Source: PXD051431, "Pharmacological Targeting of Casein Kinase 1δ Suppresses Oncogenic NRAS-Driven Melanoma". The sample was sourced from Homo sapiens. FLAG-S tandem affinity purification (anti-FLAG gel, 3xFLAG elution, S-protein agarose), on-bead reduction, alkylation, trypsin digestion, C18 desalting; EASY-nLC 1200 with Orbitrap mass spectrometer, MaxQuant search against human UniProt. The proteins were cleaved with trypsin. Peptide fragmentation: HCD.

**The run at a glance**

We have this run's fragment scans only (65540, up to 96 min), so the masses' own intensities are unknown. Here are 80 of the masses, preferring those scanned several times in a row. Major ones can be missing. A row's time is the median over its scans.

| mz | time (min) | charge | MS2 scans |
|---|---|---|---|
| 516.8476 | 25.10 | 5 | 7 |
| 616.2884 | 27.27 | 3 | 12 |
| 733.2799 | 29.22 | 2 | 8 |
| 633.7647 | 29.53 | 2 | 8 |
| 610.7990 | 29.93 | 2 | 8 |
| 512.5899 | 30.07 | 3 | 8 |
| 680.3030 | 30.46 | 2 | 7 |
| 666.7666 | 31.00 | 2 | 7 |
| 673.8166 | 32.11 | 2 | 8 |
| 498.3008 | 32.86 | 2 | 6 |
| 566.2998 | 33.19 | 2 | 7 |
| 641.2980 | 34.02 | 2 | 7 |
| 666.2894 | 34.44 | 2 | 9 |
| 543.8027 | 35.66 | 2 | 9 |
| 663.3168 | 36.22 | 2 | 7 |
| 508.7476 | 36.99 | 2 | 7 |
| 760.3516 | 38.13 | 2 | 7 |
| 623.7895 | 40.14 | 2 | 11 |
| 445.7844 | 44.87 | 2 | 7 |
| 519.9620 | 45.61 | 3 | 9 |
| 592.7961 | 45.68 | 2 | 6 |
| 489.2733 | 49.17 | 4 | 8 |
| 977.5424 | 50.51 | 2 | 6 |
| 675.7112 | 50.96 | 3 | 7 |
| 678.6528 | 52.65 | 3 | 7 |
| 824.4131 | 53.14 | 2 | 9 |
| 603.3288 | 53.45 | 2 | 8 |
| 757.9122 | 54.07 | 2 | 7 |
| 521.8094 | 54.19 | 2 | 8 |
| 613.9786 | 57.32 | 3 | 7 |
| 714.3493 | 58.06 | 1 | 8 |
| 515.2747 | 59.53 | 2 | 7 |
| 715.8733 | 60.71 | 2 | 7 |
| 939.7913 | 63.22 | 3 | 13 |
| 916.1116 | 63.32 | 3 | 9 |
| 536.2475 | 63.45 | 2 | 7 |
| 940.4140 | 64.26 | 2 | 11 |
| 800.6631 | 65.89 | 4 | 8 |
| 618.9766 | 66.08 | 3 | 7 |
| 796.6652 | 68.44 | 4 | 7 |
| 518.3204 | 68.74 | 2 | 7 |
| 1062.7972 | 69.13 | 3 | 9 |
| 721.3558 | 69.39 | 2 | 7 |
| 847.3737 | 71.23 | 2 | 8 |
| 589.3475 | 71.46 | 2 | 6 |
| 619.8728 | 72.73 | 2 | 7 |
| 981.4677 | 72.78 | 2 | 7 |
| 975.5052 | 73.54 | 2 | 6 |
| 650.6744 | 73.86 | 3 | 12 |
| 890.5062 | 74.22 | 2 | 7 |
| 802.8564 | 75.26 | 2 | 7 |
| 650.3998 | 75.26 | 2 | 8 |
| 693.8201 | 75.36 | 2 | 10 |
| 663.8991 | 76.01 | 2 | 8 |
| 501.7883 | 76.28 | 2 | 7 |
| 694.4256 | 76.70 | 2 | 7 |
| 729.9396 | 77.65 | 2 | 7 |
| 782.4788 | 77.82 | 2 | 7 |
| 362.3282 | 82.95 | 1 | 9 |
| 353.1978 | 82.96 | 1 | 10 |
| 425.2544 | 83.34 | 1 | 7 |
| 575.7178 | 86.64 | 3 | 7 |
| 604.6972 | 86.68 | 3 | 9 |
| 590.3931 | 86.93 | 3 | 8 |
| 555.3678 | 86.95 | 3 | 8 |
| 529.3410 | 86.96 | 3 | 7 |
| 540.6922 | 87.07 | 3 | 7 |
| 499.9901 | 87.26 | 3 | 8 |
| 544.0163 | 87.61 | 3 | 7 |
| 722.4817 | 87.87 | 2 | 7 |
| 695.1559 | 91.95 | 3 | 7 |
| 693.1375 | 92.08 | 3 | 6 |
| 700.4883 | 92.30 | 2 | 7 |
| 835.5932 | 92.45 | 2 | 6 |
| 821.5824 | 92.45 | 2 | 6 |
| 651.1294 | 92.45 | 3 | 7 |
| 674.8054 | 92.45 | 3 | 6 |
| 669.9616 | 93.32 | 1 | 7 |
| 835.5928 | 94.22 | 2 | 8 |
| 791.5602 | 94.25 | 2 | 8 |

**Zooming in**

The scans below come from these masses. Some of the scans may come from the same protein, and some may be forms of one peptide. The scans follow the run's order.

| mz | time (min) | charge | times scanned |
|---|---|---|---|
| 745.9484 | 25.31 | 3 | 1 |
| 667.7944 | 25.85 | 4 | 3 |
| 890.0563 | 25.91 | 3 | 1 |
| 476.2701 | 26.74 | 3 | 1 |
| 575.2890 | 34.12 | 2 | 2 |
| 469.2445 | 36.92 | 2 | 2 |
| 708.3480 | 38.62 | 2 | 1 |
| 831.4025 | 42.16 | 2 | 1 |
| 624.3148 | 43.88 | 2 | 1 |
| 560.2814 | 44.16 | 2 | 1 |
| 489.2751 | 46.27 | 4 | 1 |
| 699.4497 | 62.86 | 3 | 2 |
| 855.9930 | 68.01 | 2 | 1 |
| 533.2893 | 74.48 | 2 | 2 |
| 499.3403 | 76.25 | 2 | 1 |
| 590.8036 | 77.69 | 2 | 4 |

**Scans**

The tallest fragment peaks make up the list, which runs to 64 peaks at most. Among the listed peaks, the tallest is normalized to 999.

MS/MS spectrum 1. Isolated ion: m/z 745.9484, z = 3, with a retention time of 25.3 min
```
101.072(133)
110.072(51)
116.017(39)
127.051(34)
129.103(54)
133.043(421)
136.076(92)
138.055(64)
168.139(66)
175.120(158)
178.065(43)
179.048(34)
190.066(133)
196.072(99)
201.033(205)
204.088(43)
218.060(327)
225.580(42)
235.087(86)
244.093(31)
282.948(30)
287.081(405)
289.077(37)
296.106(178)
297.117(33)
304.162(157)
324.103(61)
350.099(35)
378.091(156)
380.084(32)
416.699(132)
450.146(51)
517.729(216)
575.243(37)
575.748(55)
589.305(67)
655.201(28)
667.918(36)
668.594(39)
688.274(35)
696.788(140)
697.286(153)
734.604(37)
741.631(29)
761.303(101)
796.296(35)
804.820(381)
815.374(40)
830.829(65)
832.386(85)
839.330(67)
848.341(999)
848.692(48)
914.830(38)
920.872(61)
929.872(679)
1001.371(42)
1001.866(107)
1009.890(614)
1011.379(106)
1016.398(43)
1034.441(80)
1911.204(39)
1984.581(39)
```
Assignment: GC(+57.02)C(+57.02)YSSENEDSDQDREER - 99%
Protein: Ragulator complex protein LAMTOR1 (LAMTOR1, Q6IAA8)
Fragment assignments:
101.072,Imm-Q
133.043,Imm-C(cam)
136.076,Imm-Y
175.120,y1
190.066,a2
218.060,b2
244.093,int. EN
296.106,int. C(+57.02)Y-CO
304.162,y2
324.103,int. C(+57.02)Y
350.099,a3
378.091,b3
416.699,y6(2+)
517.729,y8(2+)
575.243,y9(2+)
589.305,y4
688.274,y11-NH3(2+)
696.788,y11(2+)
697.286,y11(2+) iso1
761.303,y12(2+)
804.820,y13(2+)
815.374,y6-NH3
832.386,y6
839.330,y14-H2O(2+)
848.341,y14(2+)
920.872,y15-H2O(2+)
929.872,y15(2+)
1001.371,y16-NH3(2+)
1009.890,y16(2+)
1034.441,y8

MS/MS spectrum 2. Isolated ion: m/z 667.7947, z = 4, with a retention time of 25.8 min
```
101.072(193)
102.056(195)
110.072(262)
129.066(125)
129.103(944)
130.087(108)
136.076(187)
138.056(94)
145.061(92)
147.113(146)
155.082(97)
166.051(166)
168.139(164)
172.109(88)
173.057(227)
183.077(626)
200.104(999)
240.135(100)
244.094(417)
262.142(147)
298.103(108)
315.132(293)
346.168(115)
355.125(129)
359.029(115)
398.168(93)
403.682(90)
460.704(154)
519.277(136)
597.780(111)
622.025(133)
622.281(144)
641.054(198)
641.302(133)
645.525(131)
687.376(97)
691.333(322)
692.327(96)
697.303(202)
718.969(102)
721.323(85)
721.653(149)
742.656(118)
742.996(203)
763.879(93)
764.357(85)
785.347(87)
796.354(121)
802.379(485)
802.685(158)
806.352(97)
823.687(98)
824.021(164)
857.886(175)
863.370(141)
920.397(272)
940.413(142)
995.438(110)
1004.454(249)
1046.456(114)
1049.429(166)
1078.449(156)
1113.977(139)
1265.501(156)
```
Assignment: AQDGAAM(+15.99)EM(+15.99)QPLKSEEGGDGDEKDK - 99%
Protein: Plasma membrane calcium-transporting ATPase 1 (ATP2B1, P20020)
Fragment assignments:
101.072,Imm-Q
102.056,Imm-E
129.066,int. GA
129.103,y1-H2O
130.087,y1-NH3
145.061,int. DG-CO
147.113,y1
172.109,a2
173.057,int. DG
183.077,b2-NH3
200.104,b2
244.094,int. QD
262.142,y2
298.103,b3-NH3
315.132,b3
346.168,y6(2+)
355.125,b4-NH3
403.682,y7(2+)
460.704,y9(2+)
519.277,y4
691.333,y6
697.303,y13(2+)
718.969,y19(3+)
742.656,y20(3+)
742.996,y20(3+) iso1
785.347,y22(3+)
802.379,y15(2+)
806.352,y7
823.687,y23(3+)
824.021,y23(3+) iso1
857.886,y16-NH3(2+)
863.370,y8
920.397,y9
995.438,y18-H2O(2+)
1004.454,y18(2+)
1049.429,y10
1265.501,y12

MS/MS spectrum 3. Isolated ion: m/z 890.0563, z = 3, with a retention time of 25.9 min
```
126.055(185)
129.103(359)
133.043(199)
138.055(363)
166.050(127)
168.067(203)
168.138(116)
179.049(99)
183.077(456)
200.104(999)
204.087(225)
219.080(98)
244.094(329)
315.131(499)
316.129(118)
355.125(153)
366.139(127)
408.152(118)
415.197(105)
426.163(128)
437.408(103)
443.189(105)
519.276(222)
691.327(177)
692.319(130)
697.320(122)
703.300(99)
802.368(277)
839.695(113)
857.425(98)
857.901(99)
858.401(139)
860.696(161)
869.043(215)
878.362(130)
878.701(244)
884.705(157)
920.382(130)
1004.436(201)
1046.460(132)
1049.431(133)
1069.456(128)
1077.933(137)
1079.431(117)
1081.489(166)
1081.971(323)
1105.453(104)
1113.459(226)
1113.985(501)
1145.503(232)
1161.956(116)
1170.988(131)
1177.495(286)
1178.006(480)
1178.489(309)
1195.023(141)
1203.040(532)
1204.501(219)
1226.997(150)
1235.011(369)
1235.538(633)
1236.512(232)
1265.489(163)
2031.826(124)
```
The same neutral mass as scan 2, at another charge and at about the same time. The peaks in common include scan 2's b3, y4, y6, y9, y10, y12, y15(2+) and y18(2+).
Assignment: AQDGAAM(+15.99)EM(+15.99)QPLKSEEGGDGDEKDK - 99%
Protein: Plasma membrane calcium-transporting ATPase 1 (ATP2B1, P20020)
Fragment assignments:
129.103,y1-H2O
183.077,b2-NH3
200.104,b2
315.131,b3
355.125,b4-NH3
426.163,b5-NH3
443.189,b5
519.276,y4
691.327,y6
697.320,y13(2+)
802.368,y15(2+)
857.901,y16-NH3(2+)
858.401,y16-NH3(2+) iso1
920.382,y9
1004.436,y18(2+)
1049.431,y10
1069.456,y19-NH3(2+)
1077.933,y19(2+)
1113.459,y20(2+)
1145.503,y22-CH4SO(2+)
1177.495,y22(2+)
1178.006,y22(2+) iso1
1178.489,y11
1195.023,b23-H2O(2+)
1235.011,y23(2+)
1265.489,y12

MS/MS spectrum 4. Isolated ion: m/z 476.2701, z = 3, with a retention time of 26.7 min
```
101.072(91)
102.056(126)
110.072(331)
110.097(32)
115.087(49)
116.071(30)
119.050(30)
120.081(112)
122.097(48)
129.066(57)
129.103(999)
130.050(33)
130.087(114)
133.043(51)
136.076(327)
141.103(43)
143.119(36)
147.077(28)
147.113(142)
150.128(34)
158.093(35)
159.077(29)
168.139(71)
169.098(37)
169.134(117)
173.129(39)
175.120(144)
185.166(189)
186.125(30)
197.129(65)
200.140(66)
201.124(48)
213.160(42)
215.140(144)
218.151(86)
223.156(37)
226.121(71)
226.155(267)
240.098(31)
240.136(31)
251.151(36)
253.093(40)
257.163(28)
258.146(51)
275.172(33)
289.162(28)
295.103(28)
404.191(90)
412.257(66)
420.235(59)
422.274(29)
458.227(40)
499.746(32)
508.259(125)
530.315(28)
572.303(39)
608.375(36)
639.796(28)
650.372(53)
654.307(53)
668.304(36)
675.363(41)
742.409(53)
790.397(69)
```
Assignment: VLAKPQN(+0.98)TAEVQK - 98%
Protein: Poliovirus receptor (PVR, P15151)
Fragment assignments:
101.072,Imm-Q
102.056,Imm-E
129.103,y1-H2O
130.087,y1-NH3
147.113,y1
185.166,a2
213.160,b2
257.163,y2-H2O
258.146,y2-NH3
275.172,y2
499.746,y9-NH3(2+)
508.259,y9(2+)
572.303,y10(2+)
675.363,y6
790.397,y7

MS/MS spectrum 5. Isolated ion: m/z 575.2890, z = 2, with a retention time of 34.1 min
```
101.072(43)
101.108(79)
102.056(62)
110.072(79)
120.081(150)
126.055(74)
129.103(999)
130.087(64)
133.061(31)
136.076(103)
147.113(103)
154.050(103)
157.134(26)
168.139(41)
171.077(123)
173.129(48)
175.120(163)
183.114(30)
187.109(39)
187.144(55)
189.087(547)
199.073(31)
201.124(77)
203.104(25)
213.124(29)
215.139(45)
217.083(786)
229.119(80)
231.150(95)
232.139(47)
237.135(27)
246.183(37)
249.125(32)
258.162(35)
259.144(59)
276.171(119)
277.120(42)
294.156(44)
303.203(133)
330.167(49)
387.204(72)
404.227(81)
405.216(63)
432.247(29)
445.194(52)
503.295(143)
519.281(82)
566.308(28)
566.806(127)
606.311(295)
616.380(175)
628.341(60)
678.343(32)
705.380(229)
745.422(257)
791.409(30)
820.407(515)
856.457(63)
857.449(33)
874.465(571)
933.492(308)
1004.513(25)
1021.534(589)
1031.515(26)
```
Assignment: SEIDVSSEGVK - 99%
Protein: EF-hand domain-containing protein D2 (EFHD2, Q96C19)
Fragment assignments:
101.108,Imm-K
102.056,Imm-E
129.103,y1-H2O
130.087,y1-NH3
147.113,y1
189.087,a2
199.073,b2-H2O
217.083,b2
246.183,y2
303.203,y3
330.167,b3
432.247,y4
445.194,b4
519.281,y5
606.311,y6
705.380,y7
820.407,y8
933.492,y9

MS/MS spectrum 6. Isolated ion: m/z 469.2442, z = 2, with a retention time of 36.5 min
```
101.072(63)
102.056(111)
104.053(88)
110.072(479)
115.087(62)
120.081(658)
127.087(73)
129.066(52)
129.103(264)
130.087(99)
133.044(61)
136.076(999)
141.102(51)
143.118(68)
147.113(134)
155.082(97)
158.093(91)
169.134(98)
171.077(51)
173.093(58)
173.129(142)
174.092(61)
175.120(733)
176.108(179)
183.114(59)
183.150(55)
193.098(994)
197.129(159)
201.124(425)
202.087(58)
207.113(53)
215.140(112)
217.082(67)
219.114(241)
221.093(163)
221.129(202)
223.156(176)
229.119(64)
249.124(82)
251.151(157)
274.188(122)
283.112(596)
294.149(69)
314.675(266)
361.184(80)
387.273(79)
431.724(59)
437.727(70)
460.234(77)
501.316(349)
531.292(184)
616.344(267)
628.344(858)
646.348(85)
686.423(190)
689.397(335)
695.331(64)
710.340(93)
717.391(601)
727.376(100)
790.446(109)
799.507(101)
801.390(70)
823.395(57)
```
Assignment: GYTDNLVR - 99%
Protein: Small ribosomal subunit protein RACK1 (RACK1, P63244)
Fragment assignments:
136.076,Imm-Y
158.093,y1-NH3
175.120,y1
193.098,a2
221.093,b2
274.188,y2
294.149,a3
387.273,y3
431.724,y7-H2O(2+)
460.234,precursor-H2O(2+)
501.316,y4
616.344,y5
717.391,y6

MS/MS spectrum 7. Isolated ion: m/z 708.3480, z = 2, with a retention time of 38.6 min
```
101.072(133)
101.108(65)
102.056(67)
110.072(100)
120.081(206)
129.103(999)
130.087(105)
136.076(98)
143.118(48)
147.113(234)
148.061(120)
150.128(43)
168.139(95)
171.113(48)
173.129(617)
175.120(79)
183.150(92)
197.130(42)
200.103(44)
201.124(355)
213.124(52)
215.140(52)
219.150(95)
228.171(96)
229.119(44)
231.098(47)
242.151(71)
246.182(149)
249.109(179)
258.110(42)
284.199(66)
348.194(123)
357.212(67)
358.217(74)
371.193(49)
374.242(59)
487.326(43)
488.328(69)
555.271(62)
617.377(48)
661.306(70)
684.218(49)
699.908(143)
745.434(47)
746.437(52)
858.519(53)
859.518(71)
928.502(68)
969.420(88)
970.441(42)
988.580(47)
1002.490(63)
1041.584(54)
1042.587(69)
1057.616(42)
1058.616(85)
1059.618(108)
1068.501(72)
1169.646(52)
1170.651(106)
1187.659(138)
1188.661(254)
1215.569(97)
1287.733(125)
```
Assignment: TVFVGNHPVSETE - 99%
Protein: Phospholipid-transporting ATPase IG (ATP11C, Q8NB49)
Fragment assignments:
102.056,Imm-E
110.072,Imm-H
120.081,Imm-F
148.061,y1
173.129,a2
201.124,b2
231.098,y2-H2O
249.109,y2
348.194,b3
661.306,y6
1068.501,y10
1215.569,y11

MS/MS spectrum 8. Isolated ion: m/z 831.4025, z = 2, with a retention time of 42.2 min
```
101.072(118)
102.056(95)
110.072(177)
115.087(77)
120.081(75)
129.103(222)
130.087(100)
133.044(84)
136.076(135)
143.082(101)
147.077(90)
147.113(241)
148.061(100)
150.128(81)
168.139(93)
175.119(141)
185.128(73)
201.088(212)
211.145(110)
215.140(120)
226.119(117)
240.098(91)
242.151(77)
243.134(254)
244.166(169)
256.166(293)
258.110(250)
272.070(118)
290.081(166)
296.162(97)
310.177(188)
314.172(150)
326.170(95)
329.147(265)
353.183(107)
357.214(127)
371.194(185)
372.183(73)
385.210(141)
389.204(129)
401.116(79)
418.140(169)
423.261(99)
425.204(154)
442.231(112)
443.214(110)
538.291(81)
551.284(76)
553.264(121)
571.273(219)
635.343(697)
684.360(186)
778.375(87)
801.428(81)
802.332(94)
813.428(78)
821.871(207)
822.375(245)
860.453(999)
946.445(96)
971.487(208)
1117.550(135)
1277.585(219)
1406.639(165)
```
Assignment: AAIEC(+57.02)EQPQPDLYK - 99%
Protein: Phospholipid-transporting ATPase IG (ATP11C, Q8NB49)
Fragment assignments:
101.072,Imm-Q
102.056,Imm-E
115.087,a2
129.103,y1-H2O
130.087,y1-NH3
133.044,Imm-C(cam)
136.076,Imm-Y
143.082,b2
147.113,y1
185.128,int. AI
215.140,int. IE-CO
226.119,int. QP
240.098,int. EQ-H2O
243.134,int. IE
256.166,b3
258.110,int. EQ
272.070,int. EC(+57.02)-H2O
290.081,int. EC(+57.02)
296.162,int. AIE-H2O
310.177,y2
314.172,int. AIE
326.170,int. PDL
357.214,a4
385.210,b4
418.140,int. C(+57.02)EQ
423.261,y3
538.291,y4
551.284,int. PQPDL
635.343,y5
860.453,y7
971.487,y8-NH3
1117.550,y9
1277.585,y10
1406.639,y11

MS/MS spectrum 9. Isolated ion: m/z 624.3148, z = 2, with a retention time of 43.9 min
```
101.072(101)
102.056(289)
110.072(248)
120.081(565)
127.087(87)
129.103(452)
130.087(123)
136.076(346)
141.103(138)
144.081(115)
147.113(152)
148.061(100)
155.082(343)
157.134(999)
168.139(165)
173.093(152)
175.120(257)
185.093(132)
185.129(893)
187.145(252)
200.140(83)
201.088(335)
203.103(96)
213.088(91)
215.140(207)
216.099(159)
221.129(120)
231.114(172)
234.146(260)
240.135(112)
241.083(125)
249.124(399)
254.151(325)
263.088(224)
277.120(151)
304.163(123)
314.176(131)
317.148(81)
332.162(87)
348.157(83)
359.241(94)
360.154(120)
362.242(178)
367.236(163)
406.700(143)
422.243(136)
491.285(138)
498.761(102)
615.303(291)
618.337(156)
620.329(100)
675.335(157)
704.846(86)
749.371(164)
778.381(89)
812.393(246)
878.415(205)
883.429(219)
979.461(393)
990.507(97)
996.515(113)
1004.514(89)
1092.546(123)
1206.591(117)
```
Assignment: QEDSGLC(+57.02)VLAR - 45%
Protein: EF-hand domain-containing protein D2 (EFHD2, Q96C19), if the peptide is right
Fragment assignments:
101.072,a1
102.056,Imm-E
175.120,y1
241.083,b2-NH3
359.241,y3
615.303,precursor-H2O(2+)
618.337,y5
990.507,y9

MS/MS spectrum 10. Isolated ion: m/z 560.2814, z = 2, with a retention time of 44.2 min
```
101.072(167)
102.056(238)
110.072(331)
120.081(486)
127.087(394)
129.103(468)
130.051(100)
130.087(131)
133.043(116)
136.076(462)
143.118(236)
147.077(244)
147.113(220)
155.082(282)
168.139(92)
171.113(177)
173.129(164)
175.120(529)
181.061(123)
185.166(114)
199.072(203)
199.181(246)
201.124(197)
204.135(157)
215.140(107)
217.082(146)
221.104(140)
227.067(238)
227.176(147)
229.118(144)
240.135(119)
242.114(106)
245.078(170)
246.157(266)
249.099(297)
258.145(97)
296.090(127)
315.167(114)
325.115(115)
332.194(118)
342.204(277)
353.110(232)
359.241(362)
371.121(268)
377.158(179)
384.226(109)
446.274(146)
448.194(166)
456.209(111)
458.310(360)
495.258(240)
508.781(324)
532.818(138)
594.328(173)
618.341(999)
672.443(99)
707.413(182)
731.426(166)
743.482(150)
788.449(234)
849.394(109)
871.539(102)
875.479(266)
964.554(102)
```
Assignment: EDSGLC(+57.02)VLAR - 99%
Protein: EF-hand domain-containing protein D2 (EFHD2, Q96C19)
Fragment assignments:
102.056,a1
133.043,Imm-C(cam)
175.120,y1
217.082,a2
227.067,b2-H2O
240.135,int. SGL-H2O
245.078,b2
246.157,y2
258.145,int. SGL
359.241,y3
371.121,b4-H2O
458.310,y4
618.341,y5
731.426,y6
788.449,y7
875.479,y8

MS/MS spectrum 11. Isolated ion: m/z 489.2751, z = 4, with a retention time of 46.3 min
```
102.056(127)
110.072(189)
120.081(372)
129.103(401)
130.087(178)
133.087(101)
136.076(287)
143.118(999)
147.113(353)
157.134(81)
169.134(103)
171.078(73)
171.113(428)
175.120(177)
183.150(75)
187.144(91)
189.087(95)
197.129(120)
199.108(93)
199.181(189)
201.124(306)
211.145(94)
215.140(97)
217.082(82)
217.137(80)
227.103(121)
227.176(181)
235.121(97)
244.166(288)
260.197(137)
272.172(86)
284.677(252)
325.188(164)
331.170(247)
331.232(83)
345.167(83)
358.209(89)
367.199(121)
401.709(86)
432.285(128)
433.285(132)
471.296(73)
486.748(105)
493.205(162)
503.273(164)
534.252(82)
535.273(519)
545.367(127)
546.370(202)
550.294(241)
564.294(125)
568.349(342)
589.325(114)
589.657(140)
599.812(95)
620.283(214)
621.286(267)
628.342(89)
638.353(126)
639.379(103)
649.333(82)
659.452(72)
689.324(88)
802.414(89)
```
Assignment: VAPEEHPVLLTEAPLNPK - 20%; else (+57.02)-VLAFTAVGDGPPSPTIQVK - 15%; else VAPDEHPILLTEAPLNPK - 15%
Protein: Actin, cytoplasmic 2 (ACTG1, P63261) (or a close relative), if the peptide is right
Fragment assignments (best match):
102.056,Imm-E
110.072,Imm-H
129.103,y1-H2O
130.087,y1-NH3
143.118,a2
147.113,y1
171.113,b2
244.166,y2
284.677,y5(2+)
325.188,int. PLN
358.209,y3
471.296,y4
493.205,int. PEEH
568.349,y5
639.379,y6
689.324,int. PEEHPV

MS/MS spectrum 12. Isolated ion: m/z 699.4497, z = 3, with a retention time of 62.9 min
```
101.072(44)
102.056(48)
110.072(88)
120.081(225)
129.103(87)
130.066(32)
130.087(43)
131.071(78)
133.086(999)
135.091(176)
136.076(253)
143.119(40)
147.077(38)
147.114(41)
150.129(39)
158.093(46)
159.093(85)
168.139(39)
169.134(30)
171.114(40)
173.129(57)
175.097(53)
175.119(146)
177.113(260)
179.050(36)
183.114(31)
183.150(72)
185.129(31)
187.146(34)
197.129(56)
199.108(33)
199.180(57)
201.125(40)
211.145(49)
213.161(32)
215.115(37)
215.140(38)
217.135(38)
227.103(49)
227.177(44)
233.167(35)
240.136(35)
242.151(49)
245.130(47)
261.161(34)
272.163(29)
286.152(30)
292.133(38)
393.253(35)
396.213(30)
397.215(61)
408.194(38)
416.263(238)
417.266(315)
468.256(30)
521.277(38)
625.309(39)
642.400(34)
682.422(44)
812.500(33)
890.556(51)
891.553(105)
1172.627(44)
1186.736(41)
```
Assignment: no peptide assigned

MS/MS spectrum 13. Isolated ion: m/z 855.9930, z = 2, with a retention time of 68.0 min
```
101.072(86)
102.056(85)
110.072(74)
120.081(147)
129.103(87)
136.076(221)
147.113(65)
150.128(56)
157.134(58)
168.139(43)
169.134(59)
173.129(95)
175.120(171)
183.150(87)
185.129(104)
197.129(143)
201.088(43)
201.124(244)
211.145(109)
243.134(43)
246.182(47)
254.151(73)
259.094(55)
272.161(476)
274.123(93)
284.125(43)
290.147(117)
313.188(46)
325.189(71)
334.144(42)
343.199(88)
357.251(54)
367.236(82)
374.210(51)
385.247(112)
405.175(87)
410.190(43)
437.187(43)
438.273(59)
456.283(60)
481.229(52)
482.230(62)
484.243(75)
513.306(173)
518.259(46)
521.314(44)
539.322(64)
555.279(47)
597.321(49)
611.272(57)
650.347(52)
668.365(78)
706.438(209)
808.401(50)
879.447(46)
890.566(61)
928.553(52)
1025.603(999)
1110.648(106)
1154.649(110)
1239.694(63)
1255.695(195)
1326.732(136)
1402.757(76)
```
Assignment: SLALATEPPTESLLLR - 99%
Protein: Plasma membrane calcium-transporting ATPase 1 (ATP2B1, P20020) (or a close relative)
Fragment assignments:
102.056,Imm-E
157.134,int. LA-CO
173.129,a2
175.120,y1
185.129,int. LA
201.124,b2
254.151,b3-H2O
272.161,b3
357.251,a4
367.236,b4-H2O
385.247,b4
438.273,b5-H2O
456.283,b5
513.306,y9(2+)
539.322,b6-H2O
668.365,b7-H2O
928.553,y8
1025.603,y9
1154.649,y10
1255.695,y11
1326.732,y12

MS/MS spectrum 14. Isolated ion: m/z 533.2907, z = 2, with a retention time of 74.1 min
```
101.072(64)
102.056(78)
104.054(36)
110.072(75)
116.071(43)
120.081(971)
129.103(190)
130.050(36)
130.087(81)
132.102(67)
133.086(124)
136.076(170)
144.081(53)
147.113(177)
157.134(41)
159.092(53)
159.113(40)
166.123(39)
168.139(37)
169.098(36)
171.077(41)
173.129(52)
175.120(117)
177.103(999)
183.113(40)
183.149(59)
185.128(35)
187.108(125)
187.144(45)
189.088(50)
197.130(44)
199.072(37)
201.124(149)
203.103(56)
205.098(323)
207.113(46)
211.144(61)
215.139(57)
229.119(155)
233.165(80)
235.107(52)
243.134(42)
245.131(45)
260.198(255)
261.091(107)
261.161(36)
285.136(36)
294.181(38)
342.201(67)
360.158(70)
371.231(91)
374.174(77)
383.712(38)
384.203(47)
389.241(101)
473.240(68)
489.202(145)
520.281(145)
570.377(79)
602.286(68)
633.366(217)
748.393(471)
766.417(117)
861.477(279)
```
Assignment: GFIDLMELK - 99%
Protein: EF-hand domain-containing protein D2 (EFHD2, Q96C19) (or a close relative)
Fragment assignments:
102.056,Imm-E
104.054,Imm-M
120.081,Imm-F
129.103,y1-H2O
130.087,y1-NH3
147.113,y1
177.103,a2
201.124,int. ID-CO
205.098,b2
215.139,int. EL-CO
229.119,int. ID
233.165,int. FI-CO
243.134,int. EL
245.131,int. LM
260.198,y2
261.091,int. ME
261.161,int. FI
342.201,int. IDL
360.158,int. DLM
371.231,y3-H2O
374.174,int. LME
389.241,y3
489.202,int. DLME
520.281,y4
633.366,y5
748.393,y6
861.477,y7

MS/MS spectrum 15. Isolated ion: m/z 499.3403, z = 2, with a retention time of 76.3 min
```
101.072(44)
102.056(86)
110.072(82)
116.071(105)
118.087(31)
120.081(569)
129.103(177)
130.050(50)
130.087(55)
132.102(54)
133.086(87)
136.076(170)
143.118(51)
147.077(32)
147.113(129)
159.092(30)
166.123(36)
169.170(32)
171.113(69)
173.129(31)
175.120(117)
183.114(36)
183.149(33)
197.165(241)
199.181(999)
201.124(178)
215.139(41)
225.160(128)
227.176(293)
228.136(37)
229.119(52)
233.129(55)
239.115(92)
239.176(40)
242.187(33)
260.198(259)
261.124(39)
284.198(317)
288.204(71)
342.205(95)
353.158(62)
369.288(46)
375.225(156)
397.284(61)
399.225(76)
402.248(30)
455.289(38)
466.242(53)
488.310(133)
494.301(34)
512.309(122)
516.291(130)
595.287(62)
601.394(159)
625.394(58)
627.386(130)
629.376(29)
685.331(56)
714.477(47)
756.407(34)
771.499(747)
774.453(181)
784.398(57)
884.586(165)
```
Assignment: LLGLLLDLK - 99%
Protein: Plasma membrane calcium-transporting ATPase 1 (ATP2B1, P20020)
Fragment assignments:
129.103,y1-H2O
130.087,y1-NH3
143.118,int. LG-CO
147.113,y1
171.113,int. LG
199.181,a2
201.124,int. LD-CO
227.176,b2
229.119,int. LD
242.187,y2-H2O
260.198,y2
284.198,b3
342.205,int. LLD
369.288,a4
375.225,y3
397.284,b4
455.289,int. LLLD
488.310,y4
601.394,y5
714.477,y6
771.499,y7
884.586,y8

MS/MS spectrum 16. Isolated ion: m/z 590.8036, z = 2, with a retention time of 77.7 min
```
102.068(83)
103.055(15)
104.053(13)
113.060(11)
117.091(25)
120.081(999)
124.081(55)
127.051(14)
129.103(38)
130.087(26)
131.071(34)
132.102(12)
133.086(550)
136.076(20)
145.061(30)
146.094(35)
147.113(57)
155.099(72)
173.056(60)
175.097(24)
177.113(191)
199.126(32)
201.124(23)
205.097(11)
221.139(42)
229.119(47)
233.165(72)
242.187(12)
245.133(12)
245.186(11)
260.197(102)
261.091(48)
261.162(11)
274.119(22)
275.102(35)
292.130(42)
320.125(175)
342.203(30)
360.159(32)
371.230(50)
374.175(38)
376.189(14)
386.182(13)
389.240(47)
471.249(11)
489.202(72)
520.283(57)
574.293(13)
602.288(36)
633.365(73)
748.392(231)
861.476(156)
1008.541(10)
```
Relative to scan 14, this peptide measures about 115.03 Da heavier. Shared peaks include scan 14's y1, y2, y3, y4, y5, y6 and y7. Shifted by that mass: that scan's b2 to 320.125 (b3 here).
Assignment: DGFIDLMELK - 99%
Protein: EF-hand domain-containing protein D2 (EFHD2, Q96C19) (or a close relative)
Fragment assignments:
104.053,Imm-M
120.081,Imm-F
129.103,y1-H2O
130.087,y1-NH3
145.061,a2
147.113,y1
173.056,b2
201.124,int. ID-CO
205.097,int. GF
229.119,int. ID
233.165,int. FI-CO
242.187,y2-H2O
245.133,int. LM
260.197,y2
261.091,int. ME
261.162,int. FI
292.130,a3
320.125,b3
342.203,int. IDL
360.159,int. DLM
371.230,y3-H2O
374.175,int. LME
376.189,int. FID
389.240,y3
489.202,int. DLME
520.283,y4
633.365,y5
748.392,y6
861.476,y7
1008.541,y8

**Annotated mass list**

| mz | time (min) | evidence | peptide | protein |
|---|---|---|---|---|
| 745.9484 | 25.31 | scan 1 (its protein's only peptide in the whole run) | GC(+57.02)C(+57.02)YSSENEDSDQDREER | LAMTOR1 (rests on one peptide) |
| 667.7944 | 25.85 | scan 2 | AQDGAAM(+15.99)EM(+15.99)QPLKSEEGGDGDEKDK | ATP2B1 |
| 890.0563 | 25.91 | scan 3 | AQDGAAM(+15.99)EM(+15.99)QPLKSEEGGDGDEKDK | ATP2B1 |
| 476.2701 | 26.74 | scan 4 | VLAKPQN(+0.98)TAEVQK | PVR |
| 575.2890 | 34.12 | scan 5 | SEIDVSSEGVK | EFHD2 |
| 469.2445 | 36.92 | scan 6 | GYTDNLVR | RACK1 |
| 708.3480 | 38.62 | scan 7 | TVFVGNHPVSETE | ATP11C |
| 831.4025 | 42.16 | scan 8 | AAIEC(+57.02)EQPQPDLYK | ATP11C |
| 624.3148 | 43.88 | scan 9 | QEDSGLC(+57.02)VLAR (only a guess) | EFHD2, if the peptide is right |
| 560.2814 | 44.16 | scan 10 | EDSGLC(+57.02)VLAR | EFHD2 |
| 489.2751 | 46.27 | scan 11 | VAPEEHPVLLTEAPLNPK (only a guess) | ACTG1 (or a close relative), if the peptide is right |
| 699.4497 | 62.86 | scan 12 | unknown | - |
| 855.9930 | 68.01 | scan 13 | SLALATEPPTESLLLR | ATP2B1 (or a close relative) |
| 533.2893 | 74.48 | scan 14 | GFIDLMELK | EFHD2 (or a close relative) |
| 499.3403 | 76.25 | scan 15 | LLGLLLDLK | ATP2B1 |
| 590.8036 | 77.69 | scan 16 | DGFIDLMELK | EFHD2 (or a close relative) |

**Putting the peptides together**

- Scans 2, 3, 13 and 15: 3 peptides of Plasma membrane calcium-transporting ATPase 1 (ATP2B1, P20020). These scans cover residues 325-349, 549-557 and 899-914 of its 1220 residues. 1 of the peptides could also come from a close relative.
- Scans 5, 10, 14 and 16: 4 peptides of EF-hand domain-containing protein D2 (EFHD2, Q96C19). These scans cover residues 109-118, 167-176 and 178-188 of its 240 residues. 2 of the peptides could also come from a close relative. Scan 9 may belong here too.
- Scans 7 and 8: 2 peptides of Phospholipid-transporting ATPase IG (ATP11C, Q8NB49). These scans cover residues 24-36 and 210-223 of its 1132 residues.